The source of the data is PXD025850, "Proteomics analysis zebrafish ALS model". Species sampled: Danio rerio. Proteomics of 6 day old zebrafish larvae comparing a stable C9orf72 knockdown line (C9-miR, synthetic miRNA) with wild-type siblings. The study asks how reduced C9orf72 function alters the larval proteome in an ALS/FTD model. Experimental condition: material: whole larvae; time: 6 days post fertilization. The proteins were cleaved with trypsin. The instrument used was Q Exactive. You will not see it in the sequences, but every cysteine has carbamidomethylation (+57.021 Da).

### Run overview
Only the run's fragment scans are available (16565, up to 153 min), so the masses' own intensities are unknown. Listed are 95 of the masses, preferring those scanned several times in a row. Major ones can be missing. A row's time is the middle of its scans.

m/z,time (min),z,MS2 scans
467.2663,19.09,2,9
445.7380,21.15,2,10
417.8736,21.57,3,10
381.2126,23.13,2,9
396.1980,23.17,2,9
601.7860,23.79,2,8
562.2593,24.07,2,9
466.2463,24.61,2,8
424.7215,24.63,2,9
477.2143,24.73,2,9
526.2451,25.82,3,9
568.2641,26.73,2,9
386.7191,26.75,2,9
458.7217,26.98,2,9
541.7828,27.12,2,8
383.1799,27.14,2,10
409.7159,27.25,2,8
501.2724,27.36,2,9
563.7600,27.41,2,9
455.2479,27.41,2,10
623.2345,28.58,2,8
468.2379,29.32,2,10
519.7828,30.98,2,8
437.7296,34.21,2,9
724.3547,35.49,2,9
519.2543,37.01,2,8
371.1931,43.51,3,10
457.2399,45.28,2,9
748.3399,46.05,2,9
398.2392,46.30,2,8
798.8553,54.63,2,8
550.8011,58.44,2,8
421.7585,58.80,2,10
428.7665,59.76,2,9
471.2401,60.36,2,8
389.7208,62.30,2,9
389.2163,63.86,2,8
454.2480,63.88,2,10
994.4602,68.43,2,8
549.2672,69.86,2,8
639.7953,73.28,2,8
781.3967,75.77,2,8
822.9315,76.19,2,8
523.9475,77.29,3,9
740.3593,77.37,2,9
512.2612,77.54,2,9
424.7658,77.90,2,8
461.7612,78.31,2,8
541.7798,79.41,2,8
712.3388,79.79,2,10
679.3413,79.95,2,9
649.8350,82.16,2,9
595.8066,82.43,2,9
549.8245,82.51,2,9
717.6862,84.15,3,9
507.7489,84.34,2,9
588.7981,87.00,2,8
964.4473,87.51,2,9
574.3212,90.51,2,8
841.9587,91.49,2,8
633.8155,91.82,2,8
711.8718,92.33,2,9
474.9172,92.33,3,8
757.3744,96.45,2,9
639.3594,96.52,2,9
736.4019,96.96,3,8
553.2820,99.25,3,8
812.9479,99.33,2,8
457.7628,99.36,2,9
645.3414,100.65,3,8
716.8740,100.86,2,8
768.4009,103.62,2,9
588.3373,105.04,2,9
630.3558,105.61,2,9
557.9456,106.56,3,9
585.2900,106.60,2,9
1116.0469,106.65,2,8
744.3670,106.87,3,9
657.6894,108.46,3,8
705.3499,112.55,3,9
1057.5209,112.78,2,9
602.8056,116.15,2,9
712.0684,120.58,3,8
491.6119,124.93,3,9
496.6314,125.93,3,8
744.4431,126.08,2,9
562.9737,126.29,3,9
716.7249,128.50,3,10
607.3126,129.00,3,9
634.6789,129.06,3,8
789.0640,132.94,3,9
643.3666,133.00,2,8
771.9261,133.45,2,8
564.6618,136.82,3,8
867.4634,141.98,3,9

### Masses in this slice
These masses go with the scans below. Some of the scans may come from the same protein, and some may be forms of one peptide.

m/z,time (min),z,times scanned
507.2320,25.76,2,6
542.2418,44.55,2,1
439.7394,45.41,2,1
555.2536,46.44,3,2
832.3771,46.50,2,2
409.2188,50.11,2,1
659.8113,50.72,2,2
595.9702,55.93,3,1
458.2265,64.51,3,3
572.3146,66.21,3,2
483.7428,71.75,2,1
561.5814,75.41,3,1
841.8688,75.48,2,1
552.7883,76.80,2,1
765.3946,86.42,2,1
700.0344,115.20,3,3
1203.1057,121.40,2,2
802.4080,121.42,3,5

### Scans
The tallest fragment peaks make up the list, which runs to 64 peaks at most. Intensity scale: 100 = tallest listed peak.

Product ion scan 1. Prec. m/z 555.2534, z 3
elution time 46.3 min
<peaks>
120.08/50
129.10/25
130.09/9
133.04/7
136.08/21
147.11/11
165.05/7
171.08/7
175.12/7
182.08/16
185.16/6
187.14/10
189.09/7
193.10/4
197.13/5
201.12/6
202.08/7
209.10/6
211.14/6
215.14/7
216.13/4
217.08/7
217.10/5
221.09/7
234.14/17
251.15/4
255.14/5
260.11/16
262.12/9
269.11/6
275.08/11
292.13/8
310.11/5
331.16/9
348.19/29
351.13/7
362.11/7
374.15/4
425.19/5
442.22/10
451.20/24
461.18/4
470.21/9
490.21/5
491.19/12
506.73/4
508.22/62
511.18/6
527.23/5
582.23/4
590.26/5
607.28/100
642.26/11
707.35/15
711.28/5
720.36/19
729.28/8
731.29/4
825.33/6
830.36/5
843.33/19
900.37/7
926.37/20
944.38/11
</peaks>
Call: FNAHGDSNTIVCNSK
Confidence: firm
Identified fragments: 147.11 y1, 234.14 y2, 348.19 y3, 508.22 y4, 607.28 y5, 720.36 y6, 262.12 b2, 470.21 b4, 527.23 b5, 642.26 b6, 729.28 b7, 843.33 b8, 944.38 b9, 129.10 y1-18, 130.09 y1-17, 216.13 y2-18, 331.16 y3-17, 490.21 y4-18, 491.19 y4-17, 590.26 y5-17, 711.28 b7-18, 825.33 b8-18, 926.37 b9-18, 442.22 a4, 187.14 int TI-28, 197.13 int TI-18, 202.08 int SN, 209.10 int AH, 215.14 int TI, 260.11 int VC, 275.08 int CN, 310.11 int HGD, 362.11 int CNS, 374.15 int VCN, 461.18 int VCNS, 120.08 imm. F, 133.04 imm. C(cam)

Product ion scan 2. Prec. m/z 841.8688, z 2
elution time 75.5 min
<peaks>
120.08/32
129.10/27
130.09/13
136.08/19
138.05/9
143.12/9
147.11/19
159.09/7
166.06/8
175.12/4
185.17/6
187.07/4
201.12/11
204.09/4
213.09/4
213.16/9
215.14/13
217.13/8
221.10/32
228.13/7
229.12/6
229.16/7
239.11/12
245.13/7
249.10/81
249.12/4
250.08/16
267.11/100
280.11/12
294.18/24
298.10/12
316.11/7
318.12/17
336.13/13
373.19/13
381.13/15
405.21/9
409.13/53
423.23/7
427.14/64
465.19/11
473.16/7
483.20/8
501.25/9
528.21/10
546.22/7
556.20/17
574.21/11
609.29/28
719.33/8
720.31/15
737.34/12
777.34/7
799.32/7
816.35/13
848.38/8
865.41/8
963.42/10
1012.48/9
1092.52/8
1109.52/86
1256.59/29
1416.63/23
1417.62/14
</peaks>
Call: EHCFPFQQGEEFK
Confidence: firm
Identified fragments: 147.11 y1, 294.18 y2, 423.23 y3, 609.29 y5, 737.34 y6, 865.41 y7, 1012.48 y8, 1109.52 y9, 1256.59 y10, 1416.63 y11, 777.34 y12^2, 267.11 b2, 427.14 b3, 574.21 b4, 129.10 y1-18, 130.09 y1-17, 405.21 y3-18, 719.33 y6-18, 720.31 y6-17, 848.38 y7-17, 249.10 b2-18, 409.13 b3-18, 556.20 b4-18, 465.19 b7-17^2, 239.11 a2, 187.07 int GE, 217.13 int FP-28, 245.13 int FP, 298.10 int HC, 316.11 int GEE, 373.19 int PFQ, 501.25 int PFQQ, 120.08 imm. F

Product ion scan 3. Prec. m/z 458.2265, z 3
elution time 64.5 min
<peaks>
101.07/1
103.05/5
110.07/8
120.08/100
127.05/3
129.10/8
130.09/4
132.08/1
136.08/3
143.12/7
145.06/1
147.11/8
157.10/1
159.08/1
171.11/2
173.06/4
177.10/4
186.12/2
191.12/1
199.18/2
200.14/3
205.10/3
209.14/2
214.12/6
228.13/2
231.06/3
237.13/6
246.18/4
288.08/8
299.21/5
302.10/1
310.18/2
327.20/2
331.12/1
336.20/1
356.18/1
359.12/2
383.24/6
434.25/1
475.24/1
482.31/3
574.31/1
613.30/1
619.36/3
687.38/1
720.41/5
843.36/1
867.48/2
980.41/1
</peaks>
Call: FGDDAFTHVHVK
Confidence: firm
Identified fragments: 147.11 y1, 246.18 y2, 383.24 y3, 482.31 y4, 619.36 y5, 720.41 y6, 867.48 y7, 434.25 y7^2, 613.30 y11^2, 205.10 b2, 129.10 y1-18, 130.09 y1-17, 177.10 a2, 145.06 int GD-28, 173.06 int GD, 209.14 int HV-28, 231.06 int DD, 237.13 int HV, 288.08 int GDD, 302.10 int DDA, 336.20 int VHV, 359.12 int GDDA, 475.24 int THVH, 110.07 imm. H, 120.08 imm. F

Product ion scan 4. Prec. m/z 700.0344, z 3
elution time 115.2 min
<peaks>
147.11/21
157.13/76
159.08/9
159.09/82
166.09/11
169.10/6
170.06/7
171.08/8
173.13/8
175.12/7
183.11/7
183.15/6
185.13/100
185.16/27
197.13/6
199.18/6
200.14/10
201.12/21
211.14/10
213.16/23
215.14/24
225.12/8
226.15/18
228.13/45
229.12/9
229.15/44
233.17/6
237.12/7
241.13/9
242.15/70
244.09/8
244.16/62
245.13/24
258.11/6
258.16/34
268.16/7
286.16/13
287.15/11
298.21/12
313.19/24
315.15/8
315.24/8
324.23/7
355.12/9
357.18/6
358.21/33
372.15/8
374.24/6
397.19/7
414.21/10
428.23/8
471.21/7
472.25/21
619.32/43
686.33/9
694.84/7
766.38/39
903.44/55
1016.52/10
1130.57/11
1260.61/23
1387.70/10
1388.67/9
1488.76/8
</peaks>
Call: LALQWVQENIHFFGGNPK
Confidence: firm
Identified fragments: 147.11 y1, 244.16 y2, 472.25 y5, 619.32 y6, 766.38 y7, 903.44 y8, 1016.52 y9, 1130.57 y10, 185.13 b2, 298.21 b3, 226.15 y2-18, 157.13 a2, 200.14 int VQ-28, 228.13 int VQ, 242.15 int LQ, 244.09 int EN, 258.11 int QE, 258.16 int WV-28, 286.16 int WV, 287.15 int QW-28, 313.19 int ALQ, 315.15 int QW, 372.15 int QEN, 414.21 int QWV, 428.23 int LQW, 159.09 imm. W

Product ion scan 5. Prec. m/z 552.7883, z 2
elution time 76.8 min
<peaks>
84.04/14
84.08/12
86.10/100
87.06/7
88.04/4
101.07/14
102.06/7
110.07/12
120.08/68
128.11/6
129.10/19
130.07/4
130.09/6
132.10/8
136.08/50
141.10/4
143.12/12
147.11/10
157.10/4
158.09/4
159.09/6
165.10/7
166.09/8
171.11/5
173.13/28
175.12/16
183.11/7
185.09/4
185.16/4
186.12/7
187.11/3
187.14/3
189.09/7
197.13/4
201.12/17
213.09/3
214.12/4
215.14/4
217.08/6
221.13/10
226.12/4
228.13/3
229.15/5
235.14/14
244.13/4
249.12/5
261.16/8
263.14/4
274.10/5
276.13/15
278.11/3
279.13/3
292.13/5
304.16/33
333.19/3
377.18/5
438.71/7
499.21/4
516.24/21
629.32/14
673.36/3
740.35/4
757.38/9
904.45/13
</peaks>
Call: VTFQLPDER
Confidence: firm
Identified fragments: 175.12 y1, 304.16 y2, 516.24 y4, 629.32 y5, 757.38 y6, 904.45 y7, 201.12 b2, 158.09 y1-17, 499.21 y4-17, 740.35 y6-17, 183.11 b2-18, 173.13 a2, 185.09 int PD-28, 213.09 int PD, 221.13 int TF-28, 249.12 int TF, 276.13 int FQ, 377.18 int TFQ, 84.04 imm. E-18, 86.10 imm. L/I, 88.04 imm. D, 101.07 imm. Q, 102.06 imm. E, 120.08 imm. F

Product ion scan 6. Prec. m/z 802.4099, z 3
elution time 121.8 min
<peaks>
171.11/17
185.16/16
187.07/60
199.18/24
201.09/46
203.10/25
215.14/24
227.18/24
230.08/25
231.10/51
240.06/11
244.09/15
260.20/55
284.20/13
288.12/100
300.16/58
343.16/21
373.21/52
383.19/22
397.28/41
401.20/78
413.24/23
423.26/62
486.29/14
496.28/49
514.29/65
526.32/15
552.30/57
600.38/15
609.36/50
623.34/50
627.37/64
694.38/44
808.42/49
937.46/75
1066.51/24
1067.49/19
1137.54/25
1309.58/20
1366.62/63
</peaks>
Call: TEGIILIGEIGGDAEENAAEYLK
Confidence: firm
Identified fragments: 260.20 y2, 423.26 y3, 552.30 y4, 623.34 y5, 694.38 y6, 808.42 y7, 937.46 y8, 1066.51 y9, 1137.54 y10, 1309.58 y12, 1366.62 y13, 231.10 b2, 288.12 b3, 401.20 b4, 514.29 b5, 627.37 b6, 383.19 b4-18, 496.28 b5-18, 609.36 b6-18, 203.10 a2, 373.21 a4, 171.11 int GI, 187.07 int EG, 199.18 int II-28, 201.09 int AE, 227.18 int II, 230.08 int GGD, 244.09 int EN, 284.20 int GII, 300.16 int EGI, 343.16 int IGGD, 397.28 int GIIL, 413.24 int EGII

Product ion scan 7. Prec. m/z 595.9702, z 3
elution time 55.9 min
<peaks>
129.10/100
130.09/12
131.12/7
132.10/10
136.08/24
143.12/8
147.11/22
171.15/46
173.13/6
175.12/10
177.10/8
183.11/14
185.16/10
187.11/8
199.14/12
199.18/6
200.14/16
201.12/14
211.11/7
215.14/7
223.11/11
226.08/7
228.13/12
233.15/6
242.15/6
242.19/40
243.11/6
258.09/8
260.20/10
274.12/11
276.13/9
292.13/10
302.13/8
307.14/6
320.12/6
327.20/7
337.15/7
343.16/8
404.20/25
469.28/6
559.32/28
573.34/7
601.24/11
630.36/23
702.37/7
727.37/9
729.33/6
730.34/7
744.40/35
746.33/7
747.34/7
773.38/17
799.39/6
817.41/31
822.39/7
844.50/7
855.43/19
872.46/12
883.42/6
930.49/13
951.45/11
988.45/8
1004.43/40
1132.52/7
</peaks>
Call: VVQVDIKPCSQQPCK
Confidence: firm
Identified fragments: 147.11 y1, 307.14 y2, 404.20 y3, 747.34 y6, 1004.43 y8, 1132.52 y9, 199.14 b2, 327.20 b3, 129.10 y1-18, 130.09 y1-17, 729.33 y6-18, 171.15 a2, 343.16 int QVD, 601.24 int PCSQQ

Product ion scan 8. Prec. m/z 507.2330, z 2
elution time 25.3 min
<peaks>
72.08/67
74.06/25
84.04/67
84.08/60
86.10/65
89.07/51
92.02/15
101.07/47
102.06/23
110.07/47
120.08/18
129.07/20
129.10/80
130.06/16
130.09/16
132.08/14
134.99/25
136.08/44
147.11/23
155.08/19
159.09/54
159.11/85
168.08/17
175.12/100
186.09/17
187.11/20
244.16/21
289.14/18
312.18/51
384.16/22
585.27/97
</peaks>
Call: QGGWGSEHR
Confidence: good
Identified fragments: 175.12 y1, 312.18 y2, 585.27 y5, 186.09 b2, 168.08 b2-18, 101.07 a1, 84.04 imm. E-18, 102.06 imm. E, 110.07 imm. H, 159.09 imm. W

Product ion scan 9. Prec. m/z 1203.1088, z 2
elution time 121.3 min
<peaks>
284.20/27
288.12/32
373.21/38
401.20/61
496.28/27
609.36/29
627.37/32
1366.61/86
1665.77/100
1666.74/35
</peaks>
The same neutral mass as scan 6, at another charge and at about the same time. The peaks in common include scan 6's b3, b4, b6 and y13.
Call: TEGIILIGEIGGDAEENAAEYLK
Confidence: tentative
Identified fragments: 1366.61 y13, 1665.77 y16, 288.12 b3, 401.20 b4, 627.37 b6, 496.28 b5-18, 609.36 b6-18, 373.21 a4, 284.20 int GII

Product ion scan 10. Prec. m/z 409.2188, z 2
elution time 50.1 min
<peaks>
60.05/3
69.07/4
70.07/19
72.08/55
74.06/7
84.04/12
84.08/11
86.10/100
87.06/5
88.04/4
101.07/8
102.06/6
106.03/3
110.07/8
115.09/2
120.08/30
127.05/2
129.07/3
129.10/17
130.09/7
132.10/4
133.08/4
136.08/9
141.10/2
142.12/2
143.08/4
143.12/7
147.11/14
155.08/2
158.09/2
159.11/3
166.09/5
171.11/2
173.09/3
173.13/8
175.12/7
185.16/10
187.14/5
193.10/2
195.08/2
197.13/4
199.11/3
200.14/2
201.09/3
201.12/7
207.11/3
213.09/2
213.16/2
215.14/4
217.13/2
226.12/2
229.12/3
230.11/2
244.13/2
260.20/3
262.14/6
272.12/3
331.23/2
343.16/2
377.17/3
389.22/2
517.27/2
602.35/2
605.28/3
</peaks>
Call: VLDIDDK
Confidence: tentative
Close rivals: VIDIDDK - tentative
Leucine and isoleucine cannot be told apart here.
Identified fragments for the leading candidate: 147.11 y1, 262.14 y2, 377.17 y3, 605.28 y5, 213.16 b2, 129.10 y1-18, 130.09 y1-17, 244.13 y2-18, 185.16 a2, 201.12 int LD-28, 229.12 int LD, 72.08 imm. V, 84.08 imm. K-17, 86.10 imm. L/I, 88.04 imm. D

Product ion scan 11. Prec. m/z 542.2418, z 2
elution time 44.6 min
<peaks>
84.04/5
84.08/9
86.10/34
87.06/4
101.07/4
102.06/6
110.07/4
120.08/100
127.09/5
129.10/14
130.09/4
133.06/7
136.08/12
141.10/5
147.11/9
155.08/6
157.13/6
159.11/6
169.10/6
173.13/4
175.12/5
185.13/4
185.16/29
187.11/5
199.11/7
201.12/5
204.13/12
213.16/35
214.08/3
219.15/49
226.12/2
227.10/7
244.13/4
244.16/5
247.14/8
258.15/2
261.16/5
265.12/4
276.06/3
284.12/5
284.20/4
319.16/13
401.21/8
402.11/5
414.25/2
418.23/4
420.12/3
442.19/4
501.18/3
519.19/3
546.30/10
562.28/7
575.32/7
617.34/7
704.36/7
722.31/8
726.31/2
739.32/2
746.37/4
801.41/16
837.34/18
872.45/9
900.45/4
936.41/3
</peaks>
Call: FVDCGSVDGK
Confidence: firm
Identified fragments: 147.11 y1, 204.13 y2, 319.16 y3, 418.23 y4, 562.28 y6, 722.31 y7, 837.34 y8, 936.41 y9, 247.14 b2, 129.10 y1-18, 130.09 y1-17, 187.11 y2-17, 244.13 y5-18^2, 219.15 a2, 276.06 int DC, 420.12 int DCGS, 84.08 imm. K-17, 120.08 imm. F

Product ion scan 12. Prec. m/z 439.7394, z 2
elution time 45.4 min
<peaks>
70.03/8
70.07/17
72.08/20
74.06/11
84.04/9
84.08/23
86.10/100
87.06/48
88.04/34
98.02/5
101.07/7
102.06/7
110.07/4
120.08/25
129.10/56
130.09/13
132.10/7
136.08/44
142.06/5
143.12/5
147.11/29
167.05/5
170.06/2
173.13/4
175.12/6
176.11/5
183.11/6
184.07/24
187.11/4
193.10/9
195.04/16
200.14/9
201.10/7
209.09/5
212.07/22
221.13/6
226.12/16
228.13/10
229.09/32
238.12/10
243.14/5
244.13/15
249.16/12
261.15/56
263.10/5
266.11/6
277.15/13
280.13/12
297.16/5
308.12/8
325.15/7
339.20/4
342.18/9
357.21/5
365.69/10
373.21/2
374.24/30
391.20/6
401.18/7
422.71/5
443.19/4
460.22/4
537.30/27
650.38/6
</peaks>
Call: NNLYINK
Confidence: firm
Identified fragments: 147.11 y1, 261.15 y2, 374.24 y3, 537.30 y4, 650.38 y5, 229.09 b2, 342.18 b3, 129.10 y1-18, 130.09 y1-17, 243.14 y2-18, 244.13 y2-17, 357.21 y3-17, 212.07 b2-17, 325.15 b3-17, 87.06 a1, 201.10 a2, 200.14 int NL-28, 228.13 int NL, 249.16 int LY-28, 277.15 int LY, 391.20 int NLY, 84.08 imm. K-17, 86.10 imm. L/I, 136.08 imm. Y

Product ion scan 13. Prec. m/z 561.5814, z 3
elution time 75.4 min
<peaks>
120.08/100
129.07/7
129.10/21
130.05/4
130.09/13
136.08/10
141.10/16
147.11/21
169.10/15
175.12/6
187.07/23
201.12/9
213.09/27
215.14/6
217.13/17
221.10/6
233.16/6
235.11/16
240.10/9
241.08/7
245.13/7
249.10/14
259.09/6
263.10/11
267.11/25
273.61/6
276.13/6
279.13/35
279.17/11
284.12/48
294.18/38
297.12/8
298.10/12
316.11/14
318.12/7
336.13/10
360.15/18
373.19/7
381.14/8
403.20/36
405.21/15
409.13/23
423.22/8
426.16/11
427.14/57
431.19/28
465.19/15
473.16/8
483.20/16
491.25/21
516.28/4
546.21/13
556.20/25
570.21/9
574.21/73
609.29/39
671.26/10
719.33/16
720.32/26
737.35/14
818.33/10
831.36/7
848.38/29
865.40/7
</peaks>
The same neutral mass as scan 2, in a different charge state and at about the same time. Shared peaks include scan 2's b3, b4, y1, y2, y3, y5, y6 and y7.
Call: EHCFPFQQGEEFK
Confidence: firm
Identified fragments: 147.11 y1, 294.18 y2, 423.22 y3, 609.29 y5, 737.35 y6, 865.40 y7, 267.11 b2, 427.14 b3, 574.21 b4, 671.26 b5, 336.13 b5^2, 818.33 b6, 129.10 y1-18, 130.09 y1-17, 405.21 y3-18, 719.33 y6-18, 720.32 y6-17, 848.38 y7-17, 249.10 b2-18, 409.13 b3-18, 556.20 b4-18, 465.19 b7-17^2, 546.21 a4, 187.07 int GE, 217.13 int FP-28, 241.08 int EE-18, 245.13 int FP, 259.09 int EE, 276.13 int FQ, 298.10 int GEE-18, 316.11 int GEE, 373.19 int PFQ, 120.08 imm. F

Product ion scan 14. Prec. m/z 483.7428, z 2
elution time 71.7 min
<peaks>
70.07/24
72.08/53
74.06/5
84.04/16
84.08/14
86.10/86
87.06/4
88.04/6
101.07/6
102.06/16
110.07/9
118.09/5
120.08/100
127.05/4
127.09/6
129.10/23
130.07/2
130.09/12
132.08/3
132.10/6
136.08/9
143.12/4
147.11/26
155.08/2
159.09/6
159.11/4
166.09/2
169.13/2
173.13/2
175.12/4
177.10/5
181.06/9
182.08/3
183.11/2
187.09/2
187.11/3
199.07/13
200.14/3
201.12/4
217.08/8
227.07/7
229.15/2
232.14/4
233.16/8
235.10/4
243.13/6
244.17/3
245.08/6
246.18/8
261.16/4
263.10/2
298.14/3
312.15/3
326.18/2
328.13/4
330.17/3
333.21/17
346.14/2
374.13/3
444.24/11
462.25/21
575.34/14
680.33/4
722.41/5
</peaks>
Call: EDFLESVK
Confidence: firm
Identified fragments: 147.11 y1, 246.18 y2, 333.21 y3, 462.25 y4, 575.34 y5, 722.41 y6, 245.08 b2, 129.10 y1-18, 130.09 y1-17, 229.15 y2-17, 444.24 y4-18, 227.07 b2-18, 374.13 b3-18, 102.06 a1, 217.08 a2, 159.11 int SV-28, 187.11 int SV, 233.16 int FL-28, 243.13 int LE, 261.16 int FL, 263.10 int DF, 312.15 int LES-18, 330.17 int LES, 72.08 imm. V, 84.04 imm. E-18, 84.08 imm. K-17, 86.10 imm. L/I, 88.04 imm. D, 120.08 imm. F

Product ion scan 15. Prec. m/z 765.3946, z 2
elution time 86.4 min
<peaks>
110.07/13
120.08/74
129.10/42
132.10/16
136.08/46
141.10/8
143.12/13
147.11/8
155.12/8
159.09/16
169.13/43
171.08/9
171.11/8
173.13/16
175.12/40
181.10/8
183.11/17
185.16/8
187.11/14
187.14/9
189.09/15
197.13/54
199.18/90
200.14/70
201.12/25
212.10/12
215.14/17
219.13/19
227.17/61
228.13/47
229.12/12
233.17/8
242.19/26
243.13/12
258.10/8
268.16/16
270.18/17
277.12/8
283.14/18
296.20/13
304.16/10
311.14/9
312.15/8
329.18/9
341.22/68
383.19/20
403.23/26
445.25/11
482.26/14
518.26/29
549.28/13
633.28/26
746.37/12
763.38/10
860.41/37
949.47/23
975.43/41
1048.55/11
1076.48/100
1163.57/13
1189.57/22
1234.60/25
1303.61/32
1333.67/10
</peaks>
Call: LLNITDNIDDVER
Confidence: firm
Identified fragments: 175.12 y1, 304.16 y2, 403.23 y3, 518.26 y4, 633.28 y5, 746.37 y6, 860.41 y7, 975.43 y8, 1076.48 y9, 1189.57 y10, 1303.61 y11, 227.17 b2, 341.22 b3, 199.18 a2, 329.18 int NIT
Likely also present: VPVADVSVVDLTCR, 2+, precursor 765.40. Ions: 197.13 b2, 296.20 b3, 482.26 b5, 549.28 y4, 763.38 y6, 949.47 y8, 1163.57 y10, 1234.60 y11, 1333.67 y12

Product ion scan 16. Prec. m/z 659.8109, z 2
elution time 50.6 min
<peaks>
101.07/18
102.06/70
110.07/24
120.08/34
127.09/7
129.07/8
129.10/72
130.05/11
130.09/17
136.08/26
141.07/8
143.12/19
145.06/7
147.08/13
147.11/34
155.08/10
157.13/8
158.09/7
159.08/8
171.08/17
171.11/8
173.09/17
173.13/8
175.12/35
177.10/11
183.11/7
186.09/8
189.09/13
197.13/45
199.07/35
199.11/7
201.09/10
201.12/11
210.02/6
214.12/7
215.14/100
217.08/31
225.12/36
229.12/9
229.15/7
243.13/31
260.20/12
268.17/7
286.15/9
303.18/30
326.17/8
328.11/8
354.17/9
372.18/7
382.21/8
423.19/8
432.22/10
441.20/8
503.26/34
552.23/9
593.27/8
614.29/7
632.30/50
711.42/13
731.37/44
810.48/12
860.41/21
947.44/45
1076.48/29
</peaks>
Call: ELESEVEAEQR
Confidence: firm
Identified fragments: 175.12 y1, 303.18 y2, 432.22 y3, 503.26 y4, 632.30 y5, 731.37 y6, 860.41 y7, 947.44 y8, 1076.48 y9, 243.13 b2, 372.18 b3, 158.09 y1-17, 286.15 y2-17, 614.29 y5-18, 225.12 b2-18, 354.17 b3-18, 441.20 b4-18, 102.06 a1, 215.14 a2, 173.09 int EA-28, 189.09 int ES-28, 199.07 int ES-18, 201.09 int EA, 201.12 int EV-28, 217.08 int ES, 229.12 int EV, 101.07 imm. Q

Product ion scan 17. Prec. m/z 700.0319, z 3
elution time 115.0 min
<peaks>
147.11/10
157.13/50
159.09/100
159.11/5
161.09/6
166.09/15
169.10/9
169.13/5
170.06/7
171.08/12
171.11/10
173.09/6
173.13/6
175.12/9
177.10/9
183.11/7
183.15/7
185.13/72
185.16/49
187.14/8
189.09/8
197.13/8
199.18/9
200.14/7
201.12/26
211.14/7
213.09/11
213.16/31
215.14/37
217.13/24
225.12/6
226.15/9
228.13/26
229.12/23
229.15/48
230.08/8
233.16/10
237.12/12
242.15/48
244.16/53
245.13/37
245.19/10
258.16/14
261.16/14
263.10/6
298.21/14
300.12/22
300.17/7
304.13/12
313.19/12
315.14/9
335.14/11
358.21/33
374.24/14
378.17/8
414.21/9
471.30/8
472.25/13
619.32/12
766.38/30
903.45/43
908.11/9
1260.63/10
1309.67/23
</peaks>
Same precursor as scan 4 and at about the same time. The peaks in common include scan 4's b2, b3, y1, y2, y5, y6, y7 and y8.
Call: LALQWVQENIHFFGGNPK
Confidence: firm
Identified fragments: 147.11 y1, 244.16 y2, 358.21 y3, 472.25 y5, 619.32 y6, 766.38 y7, 903.45 y8, 185.13 b2, 298.21 b3, 226.15 y2-18, 157.13 a2, 313.19 int ALQ, 414.21 int QWV, 159.09 imm. W

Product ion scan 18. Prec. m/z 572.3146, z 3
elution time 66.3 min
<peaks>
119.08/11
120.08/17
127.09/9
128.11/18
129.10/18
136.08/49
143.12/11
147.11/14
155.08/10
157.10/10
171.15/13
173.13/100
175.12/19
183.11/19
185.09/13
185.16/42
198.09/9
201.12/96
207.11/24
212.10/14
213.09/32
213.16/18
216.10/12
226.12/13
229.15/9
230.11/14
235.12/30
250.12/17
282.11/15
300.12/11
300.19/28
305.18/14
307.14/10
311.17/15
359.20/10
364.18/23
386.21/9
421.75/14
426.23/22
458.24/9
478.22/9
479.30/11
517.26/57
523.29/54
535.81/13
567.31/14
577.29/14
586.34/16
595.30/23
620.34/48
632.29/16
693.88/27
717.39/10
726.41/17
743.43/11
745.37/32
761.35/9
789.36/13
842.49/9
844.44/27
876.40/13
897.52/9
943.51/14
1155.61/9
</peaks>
Call: VTQSQTVEVPFRPAR
Confidence: firm
Identified fragments: 175.12 y1, 743.43 y6, 842.49 y7, 421.75 y7^2, 535.81 y9^2, 586.34 y10^2, 693.88 y12^2, 201.12 b2, 726.41 y6-17, 183.11 b2-18, 311.17 b3-18, 173.13 a2, 120.08 imm. F

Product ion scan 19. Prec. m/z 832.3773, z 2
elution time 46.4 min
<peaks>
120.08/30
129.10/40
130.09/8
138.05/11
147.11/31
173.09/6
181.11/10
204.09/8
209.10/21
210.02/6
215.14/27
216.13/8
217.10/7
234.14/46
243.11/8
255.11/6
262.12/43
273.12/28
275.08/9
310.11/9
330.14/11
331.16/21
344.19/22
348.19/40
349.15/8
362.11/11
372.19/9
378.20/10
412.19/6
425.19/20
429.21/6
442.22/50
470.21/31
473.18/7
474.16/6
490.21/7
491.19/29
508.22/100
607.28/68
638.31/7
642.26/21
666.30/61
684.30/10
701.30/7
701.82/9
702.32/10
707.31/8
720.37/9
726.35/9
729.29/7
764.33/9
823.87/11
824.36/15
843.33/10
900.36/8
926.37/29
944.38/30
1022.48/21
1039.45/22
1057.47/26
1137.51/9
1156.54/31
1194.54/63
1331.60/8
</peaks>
Same neutral mass as scan 1, at another charge and at about the same time. The peaks in common include that scan's b8, b9, y1, y2, y3, y4, y5 and y6.
Call: FNAHGDSNTIVCNSK
Confidence: firm
Identified fragments: 147.11 y1, 234.14 y2, 348.19 y3, 508.22 y4, 607.28 y5, 720.37 y6, 1022.48 y9, 1137.51 y10, 1194.54 y11, 1331.60 y12, 666.30 y12^2, 701.82 y13^2, 262.12 b2, 470.21 b4, 642.26 b6, 729.29 b7, 843.33 b8, 944.38 b9, 1057.47 b10, 1156.54 b11, 129.10 y1-18, 130.09 y1-17, 216.13 y2-18, 331.16 y3-17, 490.21 y4-18, 491.19 y4-17, 926.37 b9-18, 1039.45 b10-18, 442.22 a4, 701.30 a7, 823.87 prec-17^2, 181.11 int AH-28, 209.10 int AH, 215.14 int TI, 275.08 int CN, 310.11 int HGD, 362.11 int CNS, 120.08 imm. F, 702.32 y13^2 13C, 824.36 prec-17^2 13C

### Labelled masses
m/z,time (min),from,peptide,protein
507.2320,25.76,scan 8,QGGWGSEHR,lgals2b
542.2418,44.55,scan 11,FVDCGSVDGK,npc2
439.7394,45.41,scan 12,NNLYINK,suclg1
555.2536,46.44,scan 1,FNAHGDSNTIVCNSK,lgals2b
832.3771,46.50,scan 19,FNAHGDSNTIVCNSK,lgals2b
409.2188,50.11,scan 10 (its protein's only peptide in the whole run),VLDIDDK (only a guess),"IK cytokine (Q860B9), if the peptide is right (rests on one peptide)"
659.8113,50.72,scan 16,ELESEVEAEQR,myhz1.2
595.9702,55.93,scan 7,VVQVDIKPCSQQPCK,npc2
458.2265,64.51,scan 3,FGDDAFTHVHVK,lgals2b
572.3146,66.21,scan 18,VTQSQTVEVPFRPAR,aco1
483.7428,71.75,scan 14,EDFLESVK,ache
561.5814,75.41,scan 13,EHCFPFQQGEEFK,lgals2b
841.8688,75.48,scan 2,EHCFPFQQGEEFK,lgals2b
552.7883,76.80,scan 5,VTFQLPDER,myhz1.2
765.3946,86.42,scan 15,LLNITDNIDDVER,ache
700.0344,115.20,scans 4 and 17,LALQWVQENIHFFGGNPK,ache
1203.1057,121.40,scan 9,TEGIILIGEIGGDAEENAAEYLK (uncertain),"suclg1, if the peptide is right"
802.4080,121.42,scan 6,TEGIILIGEIGGDAEENAAEYLK,suclg1

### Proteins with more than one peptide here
- Scans 1, 2, 3, 8, 13 and 19: 4 peptides of Galectin (lgals2b, Q7SXJ0). These scans cover residues 35-71 and 97-108 of its 119 residues.
- Scans 4, 14, 15 and 17: 3 peptides of Acetylcholinesterase (ache, Q9DDE3). These scans cover residues 200-217, 375-382 and 590-602 of its 634 residues.
- Scans 5 and 16: 2 peptides of Myosin, heavy polypeptide 1.2, skeletal muscle (myhz1.2, A0A8M9QEC8). These scans cover residues 277-285 and 1823-1833 of its 1937 residues.
- Scans 6 and 12: 2 peptides of Succinate--CoA ligase [ADP/GDP-forming] subunit alpha, mitochondrial (suclg1, Q66I58). These scans cover residues 26-32 and 227-249 of its 324 residues. Scan 9 may belong here too.
- Scans 7 and 11: 2 peptides of NPC intracellular cholesterol transporter 2 (npc2, Q9DGJ3). These scans cover residues 24-48 of its 149 residues.